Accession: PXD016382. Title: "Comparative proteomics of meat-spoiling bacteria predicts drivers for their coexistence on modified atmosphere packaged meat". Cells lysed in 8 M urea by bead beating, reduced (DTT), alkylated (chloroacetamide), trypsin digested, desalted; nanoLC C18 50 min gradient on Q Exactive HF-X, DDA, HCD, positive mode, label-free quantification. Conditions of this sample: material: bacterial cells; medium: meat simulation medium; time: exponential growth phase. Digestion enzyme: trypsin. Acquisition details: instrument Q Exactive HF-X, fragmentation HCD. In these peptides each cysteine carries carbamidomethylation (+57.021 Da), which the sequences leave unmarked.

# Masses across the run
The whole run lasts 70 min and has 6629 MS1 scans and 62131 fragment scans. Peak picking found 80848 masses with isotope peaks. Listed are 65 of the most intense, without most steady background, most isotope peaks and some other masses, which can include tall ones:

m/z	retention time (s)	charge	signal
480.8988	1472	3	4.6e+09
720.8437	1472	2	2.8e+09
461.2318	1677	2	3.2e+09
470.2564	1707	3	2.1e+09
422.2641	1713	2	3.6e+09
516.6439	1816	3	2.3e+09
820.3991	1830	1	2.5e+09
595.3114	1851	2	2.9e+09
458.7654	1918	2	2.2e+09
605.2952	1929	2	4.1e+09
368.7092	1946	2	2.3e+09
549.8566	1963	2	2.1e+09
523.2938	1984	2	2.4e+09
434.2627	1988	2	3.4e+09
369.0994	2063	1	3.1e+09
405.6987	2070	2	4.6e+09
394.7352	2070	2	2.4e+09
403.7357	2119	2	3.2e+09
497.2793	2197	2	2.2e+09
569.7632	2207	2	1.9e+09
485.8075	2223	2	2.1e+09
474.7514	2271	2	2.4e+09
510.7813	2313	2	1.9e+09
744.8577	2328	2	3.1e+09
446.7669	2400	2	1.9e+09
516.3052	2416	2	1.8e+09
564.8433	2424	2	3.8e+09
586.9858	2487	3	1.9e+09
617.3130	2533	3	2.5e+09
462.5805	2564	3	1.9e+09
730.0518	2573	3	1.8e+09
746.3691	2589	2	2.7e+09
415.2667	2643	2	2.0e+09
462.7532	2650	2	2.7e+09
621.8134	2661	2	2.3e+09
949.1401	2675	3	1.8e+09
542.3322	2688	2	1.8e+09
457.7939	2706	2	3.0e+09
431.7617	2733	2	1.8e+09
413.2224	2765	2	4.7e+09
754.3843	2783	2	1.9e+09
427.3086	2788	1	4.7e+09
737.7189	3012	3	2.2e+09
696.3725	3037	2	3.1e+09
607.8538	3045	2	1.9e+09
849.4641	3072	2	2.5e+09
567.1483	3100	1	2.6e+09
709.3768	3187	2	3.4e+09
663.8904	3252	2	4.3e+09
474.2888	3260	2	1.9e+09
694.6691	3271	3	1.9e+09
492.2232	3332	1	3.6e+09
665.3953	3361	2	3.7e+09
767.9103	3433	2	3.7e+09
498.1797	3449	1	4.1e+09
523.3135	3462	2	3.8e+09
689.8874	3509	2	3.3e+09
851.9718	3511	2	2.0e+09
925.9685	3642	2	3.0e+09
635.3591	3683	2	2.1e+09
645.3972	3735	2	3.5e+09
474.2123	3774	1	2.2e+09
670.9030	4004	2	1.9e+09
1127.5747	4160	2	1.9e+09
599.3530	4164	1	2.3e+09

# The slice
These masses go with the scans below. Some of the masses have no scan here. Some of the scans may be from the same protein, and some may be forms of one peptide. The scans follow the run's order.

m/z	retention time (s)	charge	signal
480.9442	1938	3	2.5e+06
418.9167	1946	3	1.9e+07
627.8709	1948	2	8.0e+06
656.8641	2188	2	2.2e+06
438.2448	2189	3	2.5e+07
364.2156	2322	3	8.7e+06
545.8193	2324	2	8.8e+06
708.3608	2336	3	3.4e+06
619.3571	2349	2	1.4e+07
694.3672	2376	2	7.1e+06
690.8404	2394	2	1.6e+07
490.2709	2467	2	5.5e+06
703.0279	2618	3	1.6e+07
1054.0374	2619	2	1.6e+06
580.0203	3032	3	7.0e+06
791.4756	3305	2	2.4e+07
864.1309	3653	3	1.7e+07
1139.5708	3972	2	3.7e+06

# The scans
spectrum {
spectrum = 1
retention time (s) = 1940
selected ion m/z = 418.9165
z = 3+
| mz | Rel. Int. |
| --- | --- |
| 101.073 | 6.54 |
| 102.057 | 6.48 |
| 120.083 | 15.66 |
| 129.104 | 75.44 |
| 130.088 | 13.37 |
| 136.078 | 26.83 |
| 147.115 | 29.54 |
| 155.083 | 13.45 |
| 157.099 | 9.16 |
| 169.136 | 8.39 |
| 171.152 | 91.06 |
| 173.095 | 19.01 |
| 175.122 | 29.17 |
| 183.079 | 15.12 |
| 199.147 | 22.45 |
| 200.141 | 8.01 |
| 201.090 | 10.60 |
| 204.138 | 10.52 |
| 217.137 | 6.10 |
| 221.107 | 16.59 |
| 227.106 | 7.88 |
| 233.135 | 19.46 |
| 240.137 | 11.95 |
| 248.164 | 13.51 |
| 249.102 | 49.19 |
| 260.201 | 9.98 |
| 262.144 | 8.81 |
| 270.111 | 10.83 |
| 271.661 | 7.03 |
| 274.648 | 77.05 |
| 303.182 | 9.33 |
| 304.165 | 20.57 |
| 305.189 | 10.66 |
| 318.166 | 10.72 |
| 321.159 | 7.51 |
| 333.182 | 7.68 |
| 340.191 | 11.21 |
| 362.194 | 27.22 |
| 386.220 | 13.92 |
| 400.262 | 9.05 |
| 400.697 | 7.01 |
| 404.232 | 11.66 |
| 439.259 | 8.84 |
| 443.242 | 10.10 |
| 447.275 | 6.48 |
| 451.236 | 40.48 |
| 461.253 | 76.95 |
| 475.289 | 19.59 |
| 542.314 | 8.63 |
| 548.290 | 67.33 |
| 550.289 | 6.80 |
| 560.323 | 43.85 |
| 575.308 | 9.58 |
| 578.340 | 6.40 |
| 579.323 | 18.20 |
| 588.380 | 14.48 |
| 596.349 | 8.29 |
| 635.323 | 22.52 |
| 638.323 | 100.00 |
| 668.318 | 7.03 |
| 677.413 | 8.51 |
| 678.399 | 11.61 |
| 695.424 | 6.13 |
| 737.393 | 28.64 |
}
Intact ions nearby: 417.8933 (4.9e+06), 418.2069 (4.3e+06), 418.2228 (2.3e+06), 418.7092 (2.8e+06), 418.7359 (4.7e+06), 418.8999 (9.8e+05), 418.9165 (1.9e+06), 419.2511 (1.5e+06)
Interpreted peaks: 175.122 = y1+; 303.182 = y3+; 404.232 = y4+; 461.253 = y5+; 560.323 = y6+; 596.349 = b5+; 695.424 = b6+; 386.220 = y4-H2O+; 443.242 = y5-H2O+; 542.314 = y6-H2O+; 271.661 = y6-H2O++; 240.137 = b2-NH3+; 120.083 = b2-H2O++; 578.340 = b5-H2O+; 579.323 = b5-NH3+; 677.413 = b6-H2O+; 101.073 = a1+; 102.057 = E immonium
ID: QKPEIVVGTAGR, 99%
From: DEAD/DEAH box helicase (RAK27_08325, A0AAW9K1C6)

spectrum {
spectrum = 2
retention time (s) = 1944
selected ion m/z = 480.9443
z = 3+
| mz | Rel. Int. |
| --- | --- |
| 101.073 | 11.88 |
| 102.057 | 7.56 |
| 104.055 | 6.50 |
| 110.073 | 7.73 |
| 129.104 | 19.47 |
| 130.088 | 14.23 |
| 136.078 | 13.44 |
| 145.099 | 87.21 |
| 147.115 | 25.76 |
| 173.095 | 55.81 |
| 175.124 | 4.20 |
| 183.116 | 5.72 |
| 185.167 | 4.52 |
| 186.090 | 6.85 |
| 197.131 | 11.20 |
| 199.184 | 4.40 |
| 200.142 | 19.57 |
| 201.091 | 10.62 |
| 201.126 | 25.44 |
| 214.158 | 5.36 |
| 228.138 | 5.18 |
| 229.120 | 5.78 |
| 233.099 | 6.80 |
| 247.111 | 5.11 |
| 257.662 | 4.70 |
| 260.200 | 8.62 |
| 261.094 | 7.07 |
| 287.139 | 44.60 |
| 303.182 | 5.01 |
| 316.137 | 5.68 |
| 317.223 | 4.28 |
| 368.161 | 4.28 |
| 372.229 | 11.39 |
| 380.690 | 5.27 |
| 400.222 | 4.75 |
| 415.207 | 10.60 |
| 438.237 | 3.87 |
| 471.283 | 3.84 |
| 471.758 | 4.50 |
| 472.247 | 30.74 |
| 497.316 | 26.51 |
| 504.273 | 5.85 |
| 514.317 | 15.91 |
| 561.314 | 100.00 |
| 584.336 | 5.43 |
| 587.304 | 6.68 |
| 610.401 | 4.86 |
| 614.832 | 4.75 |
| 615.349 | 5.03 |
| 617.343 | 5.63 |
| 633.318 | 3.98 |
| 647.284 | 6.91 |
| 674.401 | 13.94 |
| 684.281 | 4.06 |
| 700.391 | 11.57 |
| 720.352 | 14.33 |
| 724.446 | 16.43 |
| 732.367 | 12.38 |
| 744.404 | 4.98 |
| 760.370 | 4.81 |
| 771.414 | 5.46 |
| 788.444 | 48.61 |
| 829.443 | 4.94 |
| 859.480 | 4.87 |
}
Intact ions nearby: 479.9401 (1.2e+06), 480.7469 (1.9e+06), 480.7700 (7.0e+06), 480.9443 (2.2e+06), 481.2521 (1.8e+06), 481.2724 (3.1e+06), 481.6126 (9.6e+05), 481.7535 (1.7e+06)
Interpreted peaks: 147.115 = y1+; 514.317 = y4+; 257.662 = y4++; 744.404 = y6+; 614.832 = y10++; 129.104 = y1-H2O+; 130.088 = y1-NH3+; 185.167 = a2+; 102.057 = E immonium; 110.073 = H immonium; 136.078 = Y immonium
ID: VLHAYIETPNRK, 90%
From: DEAD/DEAH box helicase (RAK27_08325, A0AAW9K1C6)
Likely interfering peptide: TANIPM[Oxidation]AVK, 2+, precursor 480.77. Ions: 173.095 = b2+; 287.139 = b3+; 317.223 = y3+; 400.222 = b4+; 561.314 = y5+; 674.401 = y6+; 788.444 = y7+; 859.480 = y8+

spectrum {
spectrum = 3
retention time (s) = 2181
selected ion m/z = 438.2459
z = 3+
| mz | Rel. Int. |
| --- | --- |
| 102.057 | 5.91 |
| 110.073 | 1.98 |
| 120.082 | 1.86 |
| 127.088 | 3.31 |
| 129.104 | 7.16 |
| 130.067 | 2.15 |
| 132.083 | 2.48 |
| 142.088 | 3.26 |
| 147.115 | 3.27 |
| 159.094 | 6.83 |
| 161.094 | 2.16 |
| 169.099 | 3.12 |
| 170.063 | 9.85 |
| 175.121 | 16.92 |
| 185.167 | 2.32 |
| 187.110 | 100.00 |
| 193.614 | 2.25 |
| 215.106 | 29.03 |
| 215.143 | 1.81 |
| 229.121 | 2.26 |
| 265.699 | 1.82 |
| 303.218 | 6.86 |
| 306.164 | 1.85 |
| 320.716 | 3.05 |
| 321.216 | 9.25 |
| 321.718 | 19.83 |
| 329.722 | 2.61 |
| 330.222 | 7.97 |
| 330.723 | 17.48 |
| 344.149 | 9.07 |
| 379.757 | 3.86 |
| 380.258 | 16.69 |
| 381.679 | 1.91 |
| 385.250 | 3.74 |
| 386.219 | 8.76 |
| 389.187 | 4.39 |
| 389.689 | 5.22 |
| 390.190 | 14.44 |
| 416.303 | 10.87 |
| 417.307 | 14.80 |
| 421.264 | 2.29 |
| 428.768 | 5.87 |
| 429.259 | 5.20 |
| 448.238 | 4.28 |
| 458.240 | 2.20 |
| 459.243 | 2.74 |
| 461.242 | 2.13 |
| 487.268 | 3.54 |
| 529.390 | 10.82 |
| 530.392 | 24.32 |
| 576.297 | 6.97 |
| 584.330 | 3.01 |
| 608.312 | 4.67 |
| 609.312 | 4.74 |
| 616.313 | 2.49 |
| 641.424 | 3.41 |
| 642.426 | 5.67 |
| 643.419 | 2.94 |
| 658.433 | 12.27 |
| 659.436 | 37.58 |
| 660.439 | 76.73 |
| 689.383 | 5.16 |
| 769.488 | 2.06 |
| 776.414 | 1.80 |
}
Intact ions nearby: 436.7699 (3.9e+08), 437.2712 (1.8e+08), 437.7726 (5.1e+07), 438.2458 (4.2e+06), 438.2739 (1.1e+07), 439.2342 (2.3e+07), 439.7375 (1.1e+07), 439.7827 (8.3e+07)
Relative to scan 2, this peptide measures about 128.10 Da lighter. Moved by the same mass, divided by the ion's charge: that scan's y4+ to 386.219 (y3+ here), y4++ to 193.614 (y3++ here), y6+ to 616.313 (y5+ here).
Interpreted peaks: 175.121 = y1+; 386.219 = y3+; 193.614 = y3++; 487.268 = y4+; 616.313 = y5+; 421.264 = b4+; 584.330 = b5+; 185.167 = a2+; 102.057 = E immonium; 110.073 = H immonium
ID: VLHAYIETPNR, 90%
From: DEAD/DEAH box helicase (RAK27_08325, A0AAW9K1C6)
Likely interfering peptide: DVELLKR, 2+, precursor 436.77. Ions: 215.106 = b2+; 303.218 = y2+; 344.149 = b3+; 416.303 = y3+; 529.390 = y4+; 658.433 = y5+

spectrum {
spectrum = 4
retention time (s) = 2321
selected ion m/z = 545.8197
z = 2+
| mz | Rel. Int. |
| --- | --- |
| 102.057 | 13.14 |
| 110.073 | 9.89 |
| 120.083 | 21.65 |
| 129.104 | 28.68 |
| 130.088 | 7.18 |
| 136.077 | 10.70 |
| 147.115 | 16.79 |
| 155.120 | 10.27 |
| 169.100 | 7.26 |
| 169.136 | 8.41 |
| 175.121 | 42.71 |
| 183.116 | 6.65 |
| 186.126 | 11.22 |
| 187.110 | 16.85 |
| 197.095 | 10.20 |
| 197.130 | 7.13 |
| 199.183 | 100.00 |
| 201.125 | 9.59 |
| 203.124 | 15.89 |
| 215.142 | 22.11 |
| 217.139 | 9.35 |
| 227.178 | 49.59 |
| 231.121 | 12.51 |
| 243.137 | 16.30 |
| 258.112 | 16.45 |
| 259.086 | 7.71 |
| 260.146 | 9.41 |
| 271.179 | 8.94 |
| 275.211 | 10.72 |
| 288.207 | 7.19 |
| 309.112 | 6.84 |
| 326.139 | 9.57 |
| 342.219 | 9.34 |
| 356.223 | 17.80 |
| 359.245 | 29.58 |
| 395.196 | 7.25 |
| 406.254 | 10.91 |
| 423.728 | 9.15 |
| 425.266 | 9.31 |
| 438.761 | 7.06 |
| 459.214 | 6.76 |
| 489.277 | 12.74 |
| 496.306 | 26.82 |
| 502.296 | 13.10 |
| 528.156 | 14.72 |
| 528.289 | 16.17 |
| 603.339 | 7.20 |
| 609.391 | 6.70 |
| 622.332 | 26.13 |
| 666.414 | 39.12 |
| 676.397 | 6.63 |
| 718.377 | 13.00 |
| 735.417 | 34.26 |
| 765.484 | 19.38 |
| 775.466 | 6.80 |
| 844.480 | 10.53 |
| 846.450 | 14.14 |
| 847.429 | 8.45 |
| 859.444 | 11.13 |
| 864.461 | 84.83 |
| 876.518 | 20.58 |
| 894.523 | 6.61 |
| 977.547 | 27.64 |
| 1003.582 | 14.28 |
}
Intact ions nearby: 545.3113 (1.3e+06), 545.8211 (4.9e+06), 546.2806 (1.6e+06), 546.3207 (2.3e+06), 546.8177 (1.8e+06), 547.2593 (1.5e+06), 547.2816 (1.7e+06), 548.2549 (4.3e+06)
Interpreted peaks: 147.115 = y1+; 275.211 = y2+; 406.254 = y3+; 622.332 = y5+; 735.417 = y6+; 864.461 = y7+; 977.547 = y8+; 489.277 = y8++; 227.178 = b2+; 356.223 = b3+; 129.104 = y1-H2O+; 130.088 = y1-NH3+; 846.450 = y7-H2O+; 847.429 = y7-NH3+; 423.728 = y7-H2O++; 199.183 = a2+; 183.116 = internal-IS-H2O; 201.125 = internal-IS; 215.142 = internal-LE-CO; 243.137 = internal-LE; 260.146 = internal-MK; 459.214 = internal-EISE; 102.057 = E immonium
ID: ILEISEMKK, 99%
From: DEAD/DEAH box helicase (RAK27_08325, A0AAW9K1C6)

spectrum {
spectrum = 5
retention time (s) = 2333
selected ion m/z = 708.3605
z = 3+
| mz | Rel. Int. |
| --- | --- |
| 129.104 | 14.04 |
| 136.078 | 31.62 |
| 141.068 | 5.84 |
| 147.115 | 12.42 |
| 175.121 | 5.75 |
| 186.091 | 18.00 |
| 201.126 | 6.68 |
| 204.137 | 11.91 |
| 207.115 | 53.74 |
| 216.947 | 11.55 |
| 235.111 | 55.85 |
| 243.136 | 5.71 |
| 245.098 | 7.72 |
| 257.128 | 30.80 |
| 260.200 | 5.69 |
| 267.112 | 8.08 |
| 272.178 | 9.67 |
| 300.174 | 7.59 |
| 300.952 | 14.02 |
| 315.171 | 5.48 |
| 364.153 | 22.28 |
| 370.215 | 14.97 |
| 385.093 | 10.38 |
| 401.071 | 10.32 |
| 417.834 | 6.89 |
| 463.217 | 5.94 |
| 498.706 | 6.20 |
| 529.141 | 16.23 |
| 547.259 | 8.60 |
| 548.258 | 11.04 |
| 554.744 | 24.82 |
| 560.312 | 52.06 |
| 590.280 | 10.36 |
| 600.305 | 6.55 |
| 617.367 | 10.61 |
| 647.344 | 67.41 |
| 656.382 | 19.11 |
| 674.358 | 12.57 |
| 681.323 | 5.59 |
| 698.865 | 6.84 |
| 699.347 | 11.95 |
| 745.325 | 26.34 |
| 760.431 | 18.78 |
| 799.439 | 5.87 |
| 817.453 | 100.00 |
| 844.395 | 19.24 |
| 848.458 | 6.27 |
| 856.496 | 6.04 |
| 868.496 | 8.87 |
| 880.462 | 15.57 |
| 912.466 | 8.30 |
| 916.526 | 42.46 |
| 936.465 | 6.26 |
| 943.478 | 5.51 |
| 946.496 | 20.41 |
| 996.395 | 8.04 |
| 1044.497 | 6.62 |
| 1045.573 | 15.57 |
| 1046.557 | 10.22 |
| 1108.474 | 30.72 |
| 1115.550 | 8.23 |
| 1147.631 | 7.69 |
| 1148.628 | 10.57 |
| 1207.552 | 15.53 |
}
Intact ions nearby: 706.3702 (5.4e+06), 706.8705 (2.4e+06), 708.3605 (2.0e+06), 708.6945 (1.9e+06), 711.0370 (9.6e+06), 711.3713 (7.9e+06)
Interpreted peaks: 147.115 = y1+; 204.137 = y2+; 560.312 = y6+; 647.344 = y7+; 760.431 = y8+; 817.453 = y9+; 916.526 = y10+; 880.462 = y18++; 235.111 = b2+; 364.153 = b3+; 1108.474 = b10+; 554.744 = b10++; 1207.552 = b11+; 129.104 = y1-H2O+; 315.171 = y7-H2O++; 799.439 = y9-H2O+; 848.458 = y18-CH4SO++; 936.465 = y19-NH3++; 207.115 = a2+; 201.126 = internal-IS; 245.098 = internal-PM[Oxidation]; 136.078 = Y immonium
ID: AYEPM[Oxidation]KEGADVVGISPTGTGK, 99%
From: DEAD/DEAH box helicase (RAK27_08325, A0AAW9K1C6)

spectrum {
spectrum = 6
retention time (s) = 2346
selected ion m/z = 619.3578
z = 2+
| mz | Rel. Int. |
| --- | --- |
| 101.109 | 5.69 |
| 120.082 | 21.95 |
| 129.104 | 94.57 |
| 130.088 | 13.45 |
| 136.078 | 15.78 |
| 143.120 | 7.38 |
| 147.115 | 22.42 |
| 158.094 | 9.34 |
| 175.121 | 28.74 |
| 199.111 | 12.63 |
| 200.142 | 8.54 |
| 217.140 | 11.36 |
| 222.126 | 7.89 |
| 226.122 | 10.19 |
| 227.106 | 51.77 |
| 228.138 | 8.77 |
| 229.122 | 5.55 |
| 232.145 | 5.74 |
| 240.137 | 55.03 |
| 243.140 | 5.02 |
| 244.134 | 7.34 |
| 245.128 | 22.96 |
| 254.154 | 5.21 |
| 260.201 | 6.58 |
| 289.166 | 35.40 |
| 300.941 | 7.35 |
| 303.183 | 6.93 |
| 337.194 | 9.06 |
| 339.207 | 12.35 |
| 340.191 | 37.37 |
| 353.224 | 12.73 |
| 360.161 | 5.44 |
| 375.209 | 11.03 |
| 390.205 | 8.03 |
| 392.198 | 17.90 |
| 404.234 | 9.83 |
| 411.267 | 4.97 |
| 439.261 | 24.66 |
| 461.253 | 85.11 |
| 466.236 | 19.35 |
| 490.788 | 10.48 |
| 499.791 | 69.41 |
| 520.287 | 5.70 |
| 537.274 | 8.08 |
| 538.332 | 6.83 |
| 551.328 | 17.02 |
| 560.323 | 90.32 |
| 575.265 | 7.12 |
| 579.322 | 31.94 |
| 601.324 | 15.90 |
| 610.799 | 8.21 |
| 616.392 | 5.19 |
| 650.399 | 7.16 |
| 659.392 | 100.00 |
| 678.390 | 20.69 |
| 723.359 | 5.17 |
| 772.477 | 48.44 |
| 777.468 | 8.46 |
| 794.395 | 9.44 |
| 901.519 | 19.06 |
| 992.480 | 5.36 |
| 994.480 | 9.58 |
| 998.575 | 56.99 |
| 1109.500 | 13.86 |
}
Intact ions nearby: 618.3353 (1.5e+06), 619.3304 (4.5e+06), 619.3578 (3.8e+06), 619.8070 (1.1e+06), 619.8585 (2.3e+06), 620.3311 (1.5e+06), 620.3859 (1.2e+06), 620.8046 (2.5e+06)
Relative to scan 1, the neutral mass is about 17.03 Da lighter. Shared peaks include scan 1's y1+, y3+, y4+, y5+ and y6+. Moved by the same mass: scan 1's b5+ to 579.322, b6+ to 678.390.
Interpreted peaks: 175.121 = y1+; 232.145 = y2+; 303.183 = y3+; 404.234 = y4+; 461.253 = y5+; 560.323 = y6+; 659.392 = y7+; 772.477 = y8+; 901.519 = y9+; 998.575 = y10+; 499.791 = y10++; 240.137 = b2+; 337.194 = b3+; 466.236 = b4+; 579.322 = b5+; 678.390 = b6+; 777.468 = b7+; 158.094 = y1-NH3+; 490.788 = y10-H2O++; 222.126 = b2-H2O+; 551.328 = a5+; 650.399 = a6+; 199.111 = internal-PE-CO; 227.106 = internal-PE; 340.191 = internal-PEI; 439.261 = internal-PEIV; 538.332 = internal-PEIVV; 101.109 = K immonium
ID: [Gln->pyro-Glu]-QKPEIVVGTAGR, 99%
From: DEAD/DEAH box helicase (RAK27_08325, A0AAW9K1C6)

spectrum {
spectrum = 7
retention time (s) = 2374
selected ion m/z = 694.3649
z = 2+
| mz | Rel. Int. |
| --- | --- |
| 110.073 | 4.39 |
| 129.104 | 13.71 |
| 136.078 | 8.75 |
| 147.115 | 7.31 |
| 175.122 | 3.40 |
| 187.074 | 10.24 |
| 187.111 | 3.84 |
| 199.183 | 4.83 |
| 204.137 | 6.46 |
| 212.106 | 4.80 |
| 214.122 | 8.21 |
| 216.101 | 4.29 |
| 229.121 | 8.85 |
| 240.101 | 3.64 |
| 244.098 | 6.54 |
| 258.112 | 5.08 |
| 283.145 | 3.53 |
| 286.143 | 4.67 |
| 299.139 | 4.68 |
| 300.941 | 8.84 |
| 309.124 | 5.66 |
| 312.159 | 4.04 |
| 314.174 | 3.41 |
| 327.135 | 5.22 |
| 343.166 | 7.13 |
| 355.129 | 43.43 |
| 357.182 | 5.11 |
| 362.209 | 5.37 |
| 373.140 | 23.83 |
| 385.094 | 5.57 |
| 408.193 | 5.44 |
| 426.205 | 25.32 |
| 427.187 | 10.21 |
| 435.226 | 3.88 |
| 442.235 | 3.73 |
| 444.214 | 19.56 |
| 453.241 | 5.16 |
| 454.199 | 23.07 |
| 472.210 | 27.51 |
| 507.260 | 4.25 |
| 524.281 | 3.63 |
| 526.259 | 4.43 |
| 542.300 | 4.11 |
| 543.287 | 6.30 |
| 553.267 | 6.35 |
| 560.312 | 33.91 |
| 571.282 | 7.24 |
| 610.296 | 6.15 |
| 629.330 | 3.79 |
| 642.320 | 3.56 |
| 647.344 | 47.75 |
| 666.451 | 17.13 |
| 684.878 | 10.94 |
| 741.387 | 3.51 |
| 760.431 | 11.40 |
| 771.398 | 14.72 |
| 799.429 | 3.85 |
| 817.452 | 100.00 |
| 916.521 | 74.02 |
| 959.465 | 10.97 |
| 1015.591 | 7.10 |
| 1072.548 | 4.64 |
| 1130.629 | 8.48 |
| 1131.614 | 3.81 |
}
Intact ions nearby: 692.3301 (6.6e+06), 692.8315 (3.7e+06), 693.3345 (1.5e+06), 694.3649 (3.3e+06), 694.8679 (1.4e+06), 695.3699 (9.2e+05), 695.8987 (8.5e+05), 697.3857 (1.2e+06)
Compared with scan 5, the neutral mass is about 735.34 Da lighter. The peaks in common include that scan's y1+, y2+, y6+, y7+, y8+, y9+ and y10+. Moved by the same mass: that scan's b10+ to 373.140 (b4+ here), b11+ to 472.210 (b5+ here).
Interpreted peaks: 147.115 = y1+; 204.137 = y2+; 362.209 = y4+; 560.312 = y6+; 647.344 = y7+; 760.431 = y8+; 817.452 = y9+; 916.521 = y10+; 1015.591 = y11+; 1130.629 = y12+; 187.074 = b2+; 258.112 = b3+; 373.140 = b4+; 472.210 = b5+; 571.282 = b6+; 741.387 = b8+; 129.104 = y1-H2O+; 187.111 = y2-NH3+; 542.300 = y6-H2O+; 543.287 = y6-NH3+; 629.330 = y7-H2O+; 240.101 = b3-H2O+; 355.129 = b4-H2O+; 454.199 = b5-H2O+; 553.267 = b6-H2O+; 610.296 = b7-H2O+; 444.214 = a5+; 216.101 = internal-GTG; 244.098 = internal-GAD; 286.143 = internal-ADV; 314.174 = internal-DVV; 343.166 = internal-GADV; 357.182 = internal-PTGT
ID: EGADVVGISPTGTGK, 99%
From: DEAD/DEAH box helicase (RAK27_08325, A0AAW9K1C6)

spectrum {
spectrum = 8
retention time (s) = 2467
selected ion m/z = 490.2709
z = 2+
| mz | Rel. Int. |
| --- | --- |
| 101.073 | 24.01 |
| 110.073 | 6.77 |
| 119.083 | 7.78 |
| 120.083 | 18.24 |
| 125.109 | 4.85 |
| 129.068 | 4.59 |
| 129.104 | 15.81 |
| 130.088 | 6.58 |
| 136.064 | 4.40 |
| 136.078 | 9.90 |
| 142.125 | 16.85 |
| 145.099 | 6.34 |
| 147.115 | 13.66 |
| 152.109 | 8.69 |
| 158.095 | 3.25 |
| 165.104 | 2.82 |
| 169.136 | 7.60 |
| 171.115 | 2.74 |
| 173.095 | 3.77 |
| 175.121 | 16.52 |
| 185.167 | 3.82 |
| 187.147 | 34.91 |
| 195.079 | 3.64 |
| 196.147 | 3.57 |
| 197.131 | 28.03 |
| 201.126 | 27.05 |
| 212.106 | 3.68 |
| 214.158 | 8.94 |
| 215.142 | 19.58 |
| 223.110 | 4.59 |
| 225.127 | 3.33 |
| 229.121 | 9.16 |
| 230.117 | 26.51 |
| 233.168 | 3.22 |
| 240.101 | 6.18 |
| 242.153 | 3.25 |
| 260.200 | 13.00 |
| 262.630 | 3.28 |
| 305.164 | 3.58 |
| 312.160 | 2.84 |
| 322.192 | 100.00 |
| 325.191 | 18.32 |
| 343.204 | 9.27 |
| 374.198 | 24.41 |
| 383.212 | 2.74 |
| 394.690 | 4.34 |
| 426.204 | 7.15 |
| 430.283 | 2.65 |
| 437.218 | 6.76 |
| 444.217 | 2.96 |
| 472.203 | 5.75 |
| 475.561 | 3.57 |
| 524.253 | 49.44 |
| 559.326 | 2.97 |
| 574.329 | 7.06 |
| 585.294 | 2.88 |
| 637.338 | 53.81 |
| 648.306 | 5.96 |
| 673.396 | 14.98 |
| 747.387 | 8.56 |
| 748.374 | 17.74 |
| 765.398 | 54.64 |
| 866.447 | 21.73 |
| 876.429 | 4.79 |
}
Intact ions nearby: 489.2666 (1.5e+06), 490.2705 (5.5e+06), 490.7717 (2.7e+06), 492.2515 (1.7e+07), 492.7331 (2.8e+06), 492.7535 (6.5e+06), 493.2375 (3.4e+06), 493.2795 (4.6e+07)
Interpreted peaks: 175.121 = y1+; 322.192 = y2+; 437.218 = y3+; 524.253 = y4+; 262.630 = y4++; 637.338 = y5+; 765.398 = y6+; 866.447 = y7+; 215.142 = b2+; 343.204 = b3+; 158.095 = y1-NH3+; 305.164 = y2-NH3+; 747.387 = y6-H2O+; 748.374 = y6-NH3+; 374.198 = y6-H2O++; 197.131 = b2-H2O+; 325.191 = b3-H2O+; 187.147 = a2+; 201.126 = internal-IS; 212.106 = internal-TQ-H2O; 214.158 = internal-QI-CO; 230.117 = internal-TQ; 242.153 = internal-QI; 444.217 = internal-QISD; 101.073 = Q immonium; 120.083 = F immonium
ID: LTQISDFR, 99%
From: DEAD/DEAH box helicase (RAK27_08325, A0AAW9K1C6)

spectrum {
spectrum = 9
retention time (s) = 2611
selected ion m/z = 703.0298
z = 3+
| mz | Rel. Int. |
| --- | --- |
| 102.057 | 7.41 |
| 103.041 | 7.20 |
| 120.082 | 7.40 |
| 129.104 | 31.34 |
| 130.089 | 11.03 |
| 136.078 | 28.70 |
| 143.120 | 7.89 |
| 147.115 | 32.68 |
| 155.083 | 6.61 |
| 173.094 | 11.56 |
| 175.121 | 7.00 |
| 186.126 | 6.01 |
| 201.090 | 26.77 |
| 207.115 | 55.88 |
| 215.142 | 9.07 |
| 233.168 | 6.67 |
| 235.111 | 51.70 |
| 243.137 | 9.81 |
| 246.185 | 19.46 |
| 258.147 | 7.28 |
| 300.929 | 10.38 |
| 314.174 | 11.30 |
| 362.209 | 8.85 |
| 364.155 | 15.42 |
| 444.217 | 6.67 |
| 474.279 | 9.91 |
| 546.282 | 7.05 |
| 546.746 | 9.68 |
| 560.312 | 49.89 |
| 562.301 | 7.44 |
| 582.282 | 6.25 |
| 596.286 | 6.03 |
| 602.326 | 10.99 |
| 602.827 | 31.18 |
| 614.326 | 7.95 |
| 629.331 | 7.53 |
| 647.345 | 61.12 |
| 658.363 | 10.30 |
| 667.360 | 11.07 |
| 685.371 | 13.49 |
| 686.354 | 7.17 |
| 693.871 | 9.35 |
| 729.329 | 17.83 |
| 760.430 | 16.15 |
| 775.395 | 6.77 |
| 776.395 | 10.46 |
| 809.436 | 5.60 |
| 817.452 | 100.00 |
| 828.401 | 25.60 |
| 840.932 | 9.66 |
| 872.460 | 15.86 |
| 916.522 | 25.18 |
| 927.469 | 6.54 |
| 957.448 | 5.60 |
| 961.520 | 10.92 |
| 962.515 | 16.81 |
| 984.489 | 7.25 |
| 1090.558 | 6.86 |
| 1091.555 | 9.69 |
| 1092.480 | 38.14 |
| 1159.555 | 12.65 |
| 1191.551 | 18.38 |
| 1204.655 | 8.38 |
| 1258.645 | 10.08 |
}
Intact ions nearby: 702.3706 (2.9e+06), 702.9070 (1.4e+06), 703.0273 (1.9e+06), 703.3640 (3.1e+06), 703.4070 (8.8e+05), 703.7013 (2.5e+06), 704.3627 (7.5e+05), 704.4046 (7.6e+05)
Relative to scan 5, this peptide measures about 15.99 Da lighter. Recurring here: scan 5's b2+, b3+, y1+, y6+, y7+, y8+, y9+ and y10+. Shifted by that mass, divided by the ion's charge: that scan's b10+ to 1092.480, b10++ to 546.746, b11+ to 1191.551, y18++ to 872.460.
Interpreted peaks: 147.115 = y1+; 362.209 = y4+; 560.312 = y6+; 647.345 = y7+; 760.430 = y8+; 817.452 = y9+; 916.522 = y10+; 872.460 = y18++; 235.111 = b2+; 364.155 = b3+; 1092.480 = b10+; 546.746 = b10++; 1191.551 = b11+; 129.104 = y1-H2O+; 130.089 = y1-NH3+; 186.126 = y2-H2O+; 173.094 = y4-NH3++; 629.331 = y7-H2O+; 207.115 = a2+; 258.147 = internal-KE; 314.174 = internal-DVV; 102.057 = E immonium; 136.078 = Y immonium
ID: AYEPMKEGADVVGISPTGTGK, 99%
From: DEAD/DEAH box helicase (RAK27_08325, A0AAW9K1C6)

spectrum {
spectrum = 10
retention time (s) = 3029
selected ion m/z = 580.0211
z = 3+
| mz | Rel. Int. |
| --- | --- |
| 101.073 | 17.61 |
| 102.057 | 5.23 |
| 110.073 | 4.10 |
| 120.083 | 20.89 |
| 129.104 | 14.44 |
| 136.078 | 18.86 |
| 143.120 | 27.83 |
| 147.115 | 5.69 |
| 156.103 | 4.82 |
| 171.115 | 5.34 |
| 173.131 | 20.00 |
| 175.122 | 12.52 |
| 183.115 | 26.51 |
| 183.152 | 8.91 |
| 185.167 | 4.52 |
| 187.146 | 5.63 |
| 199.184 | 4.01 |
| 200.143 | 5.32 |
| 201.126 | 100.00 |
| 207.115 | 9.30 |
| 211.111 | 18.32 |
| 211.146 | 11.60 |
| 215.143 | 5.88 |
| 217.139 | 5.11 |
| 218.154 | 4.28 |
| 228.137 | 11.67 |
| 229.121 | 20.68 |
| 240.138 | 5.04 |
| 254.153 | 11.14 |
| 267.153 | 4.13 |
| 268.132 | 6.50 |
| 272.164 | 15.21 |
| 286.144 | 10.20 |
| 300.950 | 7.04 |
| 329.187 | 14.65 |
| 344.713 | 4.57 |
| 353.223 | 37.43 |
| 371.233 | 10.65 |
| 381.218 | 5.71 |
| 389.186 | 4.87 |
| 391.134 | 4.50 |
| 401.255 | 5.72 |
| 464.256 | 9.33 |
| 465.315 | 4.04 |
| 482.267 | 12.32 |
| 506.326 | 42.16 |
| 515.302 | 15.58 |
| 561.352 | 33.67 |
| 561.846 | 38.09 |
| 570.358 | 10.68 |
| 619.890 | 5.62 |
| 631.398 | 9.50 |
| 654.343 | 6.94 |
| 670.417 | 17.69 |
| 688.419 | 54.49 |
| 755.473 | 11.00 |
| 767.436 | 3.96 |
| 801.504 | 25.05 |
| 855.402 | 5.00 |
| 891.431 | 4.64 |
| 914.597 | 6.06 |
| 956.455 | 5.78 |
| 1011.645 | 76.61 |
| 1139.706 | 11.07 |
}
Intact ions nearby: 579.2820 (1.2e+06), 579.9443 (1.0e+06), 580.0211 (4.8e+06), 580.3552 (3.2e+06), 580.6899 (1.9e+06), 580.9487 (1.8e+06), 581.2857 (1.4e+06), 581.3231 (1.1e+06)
Interpreted peaks: 175.122 = y1+; 631.398 = y6+; 688.419 = y7+; 344.713 = y7++; 801.504 = y8+; 401.255 = y8++; 914.597 = y9+; 1011.645 = y10+; 506.326 = y10++; 1139.706 = y11+; 570.358 = y11++; 619.890 = y12++; 670.417 = y13++; 755.473 = y15++; 229.121 = b2+; 286.144 = b3+; 200.143 = y3-NH3++; 561.352 = y11-H2O++; 561.846 = y11-NH3++; 211.111 = b2-H2O+; 268.132 = b3-H2O+; 381.218 = b4-H2O+; 482.267 = b5-H2O+; 102.057 = a1+; 201.126 = a2+; 143.120 = internal-GI-CO; 171.115 = internal-GI; 183.152 = internal-PL-CO; 187.146 = internal-IT-CO; 211.146 = internal-PL; 215.143 = internal-IT; 228.137 = internal-VQ; 254.153 = internal-GIT-H2O; 272.164 = internal-GIT; 329.187 = internal-TVQ; 371.233 = internal-VGIT; 101.073 = Q immonium
ID: EVGITVQPLIGGASIKR, 99%
From: DEAD/DEAH box helicase (RAK27_08325, A0AAW9K1C6)

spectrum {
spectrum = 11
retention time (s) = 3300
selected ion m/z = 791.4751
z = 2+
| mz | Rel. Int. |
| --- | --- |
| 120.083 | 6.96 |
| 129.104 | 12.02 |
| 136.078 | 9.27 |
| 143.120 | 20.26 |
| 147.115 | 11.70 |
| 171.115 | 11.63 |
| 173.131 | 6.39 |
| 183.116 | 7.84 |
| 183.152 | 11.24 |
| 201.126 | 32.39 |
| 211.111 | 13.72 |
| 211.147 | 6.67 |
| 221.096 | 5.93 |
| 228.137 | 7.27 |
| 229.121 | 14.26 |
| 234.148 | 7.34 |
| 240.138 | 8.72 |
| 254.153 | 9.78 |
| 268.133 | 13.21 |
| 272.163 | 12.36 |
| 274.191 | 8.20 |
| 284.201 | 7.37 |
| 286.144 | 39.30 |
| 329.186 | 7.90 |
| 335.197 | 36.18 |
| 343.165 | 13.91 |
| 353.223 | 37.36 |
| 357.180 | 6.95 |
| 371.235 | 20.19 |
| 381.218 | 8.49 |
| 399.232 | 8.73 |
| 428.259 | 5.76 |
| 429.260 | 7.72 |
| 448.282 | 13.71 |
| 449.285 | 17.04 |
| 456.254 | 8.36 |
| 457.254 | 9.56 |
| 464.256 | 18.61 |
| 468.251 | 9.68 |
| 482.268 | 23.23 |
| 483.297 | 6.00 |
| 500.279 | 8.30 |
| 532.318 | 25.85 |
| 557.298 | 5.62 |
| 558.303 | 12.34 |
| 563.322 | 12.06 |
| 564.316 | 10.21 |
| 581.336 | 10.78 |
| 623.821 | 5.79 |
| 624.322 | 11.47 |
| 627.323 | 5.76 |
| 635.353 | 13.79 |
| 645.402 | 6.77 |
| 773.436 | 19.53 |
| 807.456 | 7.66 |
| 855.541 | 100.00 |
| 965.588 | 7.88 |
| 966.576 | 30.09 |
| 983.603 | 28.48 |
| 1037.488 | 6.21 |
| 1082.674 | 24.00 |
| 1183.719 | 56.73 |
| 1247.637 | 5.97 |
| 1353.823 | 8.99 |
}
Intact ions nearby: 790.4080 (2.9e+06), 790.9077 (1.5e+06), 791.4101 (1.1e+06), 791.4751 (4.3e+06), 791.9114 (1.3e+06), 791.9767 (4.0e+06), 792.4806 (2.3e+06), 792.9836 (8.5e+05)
Relative to scan 10, the neutral mass is about 156.11 Da lighter. Recurring here: scan 10's b2+ and b3+. Moved by the same mass: that scan's y7+ to 532.318 (y6+ here), y8+ to 645.402 (y7+ here), y10+ to 855.541 (y9+ here), y11+ to 983.603 (y10+ here).
Interpreted peaks: 147.115 = y1+; 532.318 = y6+; 645.402 = y7+; 855.541 = y9+; 983.603 = y10+; 1082.674 = y11+; 1183.719 = y12+; 1353.823 = y14+; 229.121 = b2+; 286.144 = b3+; 399.232 = b4+; 500.279 = b5+; 129.104 = y1-H2O+; 371.235 = y8-NH3++; 965.588 = y10-H2O+; 966.576 = y10-NH3+; 483.297 = y10-H2O++; 211.111 = b2-H2O+; 268.133 = b3-H2O+; 381.218 = b4-H2O+; 482.268 = b5-H2O+; 581.336 = b6-H2O+; 201.126 = a2+; 143.120 = internal-GI-CO; 171.115 = internal-GI; 183.152 = internal-PL-CO; 211.147 = internal-PL; 228.137 = internal-VQ; 254.153 = internal-GIT-H2O; 272.163 = internal-GIT; 284.201 = internal-LIG; 329.186 = internal-TVQ
ID: EVGITVQPLIGGASIK, 99%
From: DEAD/DEAH box helicase (RAK27_08325, A0AAW9K1C6)

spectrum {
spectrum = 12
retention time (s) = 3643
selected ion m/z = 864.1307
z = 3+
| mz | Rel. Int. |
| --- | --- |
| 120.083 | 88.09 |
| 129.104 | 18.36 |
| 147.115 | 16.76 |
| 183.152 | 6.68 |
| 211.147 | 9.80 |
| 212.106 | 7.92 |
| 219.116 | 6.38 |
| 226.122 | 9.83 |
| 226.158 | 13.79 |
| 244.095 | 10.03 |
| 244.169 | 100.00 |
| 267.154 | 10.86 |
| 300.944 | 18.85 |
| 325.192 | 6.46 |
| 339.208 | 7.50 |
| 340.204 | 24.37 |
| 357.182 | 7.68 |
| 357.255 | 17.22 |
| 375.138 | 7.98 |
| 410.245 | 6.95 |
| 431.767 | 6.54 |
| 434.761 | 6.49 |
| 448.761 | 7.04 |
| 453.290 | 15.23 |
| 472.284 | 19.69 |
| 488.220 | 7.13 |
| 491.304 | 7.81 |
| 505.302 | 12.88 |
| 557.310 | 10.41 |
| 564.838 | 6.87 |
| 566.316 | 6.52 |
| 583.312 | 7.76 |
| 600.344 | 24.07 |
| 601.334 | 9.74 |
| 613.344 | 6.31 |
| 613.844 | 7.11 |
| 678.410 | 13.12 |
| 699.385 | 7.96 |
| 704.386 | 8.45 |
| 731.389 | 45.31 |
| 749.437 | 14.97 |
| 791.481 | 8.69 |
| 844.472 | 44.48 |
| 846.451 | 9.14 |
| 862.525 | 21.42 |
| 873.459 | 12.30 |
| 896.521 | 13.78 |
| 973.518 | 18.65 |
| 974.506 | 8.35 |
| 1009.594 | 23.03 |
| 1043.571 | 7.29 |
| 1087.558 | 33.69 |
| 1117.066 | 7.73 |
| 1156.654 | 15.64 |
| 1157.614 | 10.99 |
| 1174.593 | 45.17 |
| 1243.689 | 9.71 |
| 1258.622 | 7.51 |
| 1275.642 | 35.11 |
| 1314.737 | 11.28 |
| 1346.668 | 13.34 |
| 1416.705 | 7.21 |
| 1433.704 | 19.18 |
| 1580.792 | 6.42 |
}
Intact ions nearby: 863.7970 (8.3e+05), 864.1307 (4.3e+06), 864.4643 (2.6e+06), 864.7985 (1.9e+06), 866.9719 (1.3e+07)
Interpreted peaks: 147.115 = y1+; 244.169 = y2+; 357.255 = y3+; 472.284 = y4+; 600.344 = y5+; 731.389 = y6+; 844.472 = y7+; 973.518 = y8+; 1087.558 = y9+; 1174.593 = y10+; 1275.642 = y11+; 1346.668 = y12+; 1433.704 = y13+; 1580.792 = y14+; 211.147 = b2+; 325.192 = b3+; 453.290 = b4+; 678.410 = b6+; 791.481 = b7+; 862.525 = b8+; 431.767 = b8++; 1009.594 = b9+; 505.302 = b9++; 1243.689 = b11+; 1314.737 = b12+; 873.459 = b16++; 1117.066 = b20++; 129.104 = y1-H2O+; 226.158 = y2-H2O+; 583.312 = y5-NH3+; 1258.622 = y11-NH3+; 613.344 = b11-H2O++; 613.844 = b11-NH3++; 699.385 = b13-H2O++; 183.152 = a2+; 212.106 = internal-PN; 219.116 = internal-AF; 226.122 = internal-PQ; 244.095 = internal-NE; 339.208 = internal-PQL; 340.204 = internal-PNK; 357.182 = internal-NEL; 375.138 = internal-MQD; 410.245 = internal-PQLA; 704.386 = internal-PQLAFF; 120.083 = F immonium
ID: IPNKPQLAFFSATSNELMQDLPK as its M+1 isotope, 99%
From: DEAD/DEAH box helicase (RAK27_08325, A0AAW9K1C6)

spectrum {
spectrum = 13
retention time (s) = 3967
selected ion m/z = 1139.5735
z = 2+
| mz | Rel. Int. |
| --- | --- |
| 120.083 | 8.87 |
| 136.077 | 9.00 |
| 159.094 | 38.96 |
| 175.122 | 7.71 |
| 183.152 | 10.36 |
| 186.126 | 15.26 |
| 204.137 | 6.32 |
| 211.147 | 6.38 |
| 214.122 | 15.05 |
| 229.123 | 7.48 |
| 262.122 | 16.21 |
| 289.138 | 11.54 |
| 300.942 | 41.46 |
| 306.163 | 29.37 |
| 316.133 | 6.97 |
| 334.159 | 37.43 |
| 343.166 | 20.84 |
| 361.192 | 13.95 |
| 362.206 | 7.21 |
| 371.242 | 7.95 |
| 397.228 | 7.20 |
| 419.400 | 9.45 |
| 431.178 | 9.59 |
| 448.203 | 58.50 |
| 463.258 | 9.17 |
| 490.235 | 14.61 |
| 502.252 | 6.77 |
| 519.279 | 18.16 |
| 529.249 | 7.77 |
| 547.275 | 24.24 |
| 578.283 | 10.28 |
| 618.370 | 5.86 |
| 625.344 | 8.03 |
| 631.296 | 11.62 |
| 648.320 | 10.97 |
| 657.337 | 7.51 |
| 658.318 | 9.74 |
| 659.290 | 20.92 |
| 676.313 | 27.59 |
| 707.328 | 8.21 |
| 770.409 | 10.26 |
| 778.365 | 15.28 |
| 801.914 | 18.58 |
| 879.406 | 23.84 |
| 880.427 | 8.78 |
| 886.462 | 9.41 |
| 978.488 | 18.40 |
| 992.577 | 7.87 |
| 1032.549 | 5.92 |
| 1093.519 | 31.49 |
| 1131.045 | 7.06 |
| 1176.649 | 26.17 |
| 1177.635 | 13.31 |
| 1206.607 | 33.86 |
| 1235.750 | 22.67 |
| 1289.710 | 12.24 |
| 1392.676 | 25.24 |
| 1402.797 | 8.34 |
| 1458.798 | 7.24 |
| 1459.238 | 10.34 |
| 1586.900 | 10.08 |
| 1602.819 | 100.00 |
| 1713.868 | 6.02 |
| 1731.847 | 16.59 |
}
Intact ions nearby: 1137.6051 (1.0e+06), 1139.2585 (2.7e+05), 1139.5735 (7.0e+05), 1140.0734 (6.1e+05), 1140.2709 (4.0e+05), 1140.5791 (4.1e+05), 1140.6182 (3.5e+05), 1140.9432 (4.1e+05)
Interpreted peaks: 204.137 = y2+; 362.206 = y4+; 463.258 = y5+; 578.283 = y6+; 707.328 = y7+; 778.365 = y8+; 879.406 = y9+; 978.488 = y10+; 1093.519 = y11+; 1206.607 = y12+; 1392.676 = y13+; 1602.819 = y15+; 801.914 = y15++; 1731.847 = y16+; 334.159 = b2+; 448.203 = b3+; 547.275 = b4+; 676.313 = b5+; 886.462 = b7+; 186.126 = y2-H2O+; 1713.868 = y16-H2O+; 431.178 = b3-NH3+; 529.249 = b4-H2O+; 658.318 = b5-H2O+; 659.290 = b5-NH3+; 306.163 = a2+; 519.279 = a4+; 648.320 = a5+; 1131.045 = precursor-NH3++; 183.152 = internal-PL-CO; 211.147 = internal-PL; 214.122 = internal-NV; 229.123 = internal-VE; 262.122 = internal-FN; 343.166 = internal-NVE; 361.192 = internal-FNV; 397.228 = internal-PLW; 490.235 = internal-FNVE; 625.344 = internal-PLWLD; 120.083 = F immonium; 159.094 = W immonium
ID: WFNVEPLWLDVTAEDTSAGK, 99%
From: DEAD/DEAH box helicase (RAK27_08325, A0AAW9K1C6)

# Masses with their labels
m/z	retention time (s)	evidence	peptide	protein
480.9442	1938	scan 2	VLHAYIETPNRK	DEAD/DEAH box helicase (A0AAW9K1C6)
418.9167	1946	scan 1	QKPEIVVGTAGR	DEAD/DEAH box helicase (A0AAW9K1C6)
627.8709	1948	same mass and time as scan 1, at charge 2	QKPEIVVGTAGR	DEAD/DEAH box helicase (A0AAW9K1C6)
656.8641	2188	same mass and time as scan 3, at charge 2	VLHAYIETPNR	DEAD/DEAH box helicase (A0AAW9K1C6)
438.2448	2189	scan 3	VLHAYIETPNR	DEAD/DEAH box helicase (A0AAW9K1C6)
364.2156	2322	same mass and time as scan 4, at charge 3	ILEISEMKK	DEAD/DEAH box helicase (A0AAW9K1C6)
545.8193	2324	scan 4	ILEISEMKK	DEAD/DEAH box helicase (A0AAW9K1C6)
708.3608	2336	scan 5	AYEPM[Oxidation]KEGADVVGISPTGTGK	DEAD/DEAH box helicase (A0AAW9K1C6)
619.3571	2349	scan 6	[Gln->pyro-Glu]-QKPEIVVGTAGR	DEAD/DEAH box helicase (A0AAW9K1C6)
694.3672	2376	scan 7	EGADVVGISPTGTGK	DEAD/DEAH box helicase (A0AAW9K1C6)
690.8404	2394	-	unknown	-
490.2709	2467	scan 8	LTQISDFR	DEAD/DEAH box helicase (A0AAW9K1C6)
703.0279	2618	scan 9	AYEPMKEGADVVGISPTGTGK	DEAD/DEAH box helicase (A0AAW9K1C6)
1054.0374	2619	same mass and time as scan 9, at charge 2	AYEPMKEGADVVGISPTGTGK	DEAD/DEAH box helicase (A0AAW9K1C6)
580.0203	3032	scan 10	EVGITVQPLIGGASIKR	DEAD/DEAH box helicase (A0AAW9K1C6)
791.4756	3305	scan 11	EVGITVQPLIGGASIK	DEAD/DEAH box helicase (A0AAW9K1C6)
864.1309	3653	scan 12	IPNKPQLAFFSATSNELMQDLPK as its M+1 isotope	DEAD/DEAH box helicase (A0AAW9K1C6)
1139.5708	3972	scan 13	WFNVEPLWLDVTAEDTSAGK	DEAD/DEAH box helicase (A0AAW9K1C6)

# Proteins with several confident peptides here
- Scans 1, 2, 3, 4, 5, 6, 7, 8, 9, 10, 11, 12 and 13: 11 peptides of DEAD/DEAH box helicase (RAK27_08325, A0AAW9K1C6). These scans cover residues 27-47, 90-106, 113-133, 166-220 and 228-235 of its 429 residues.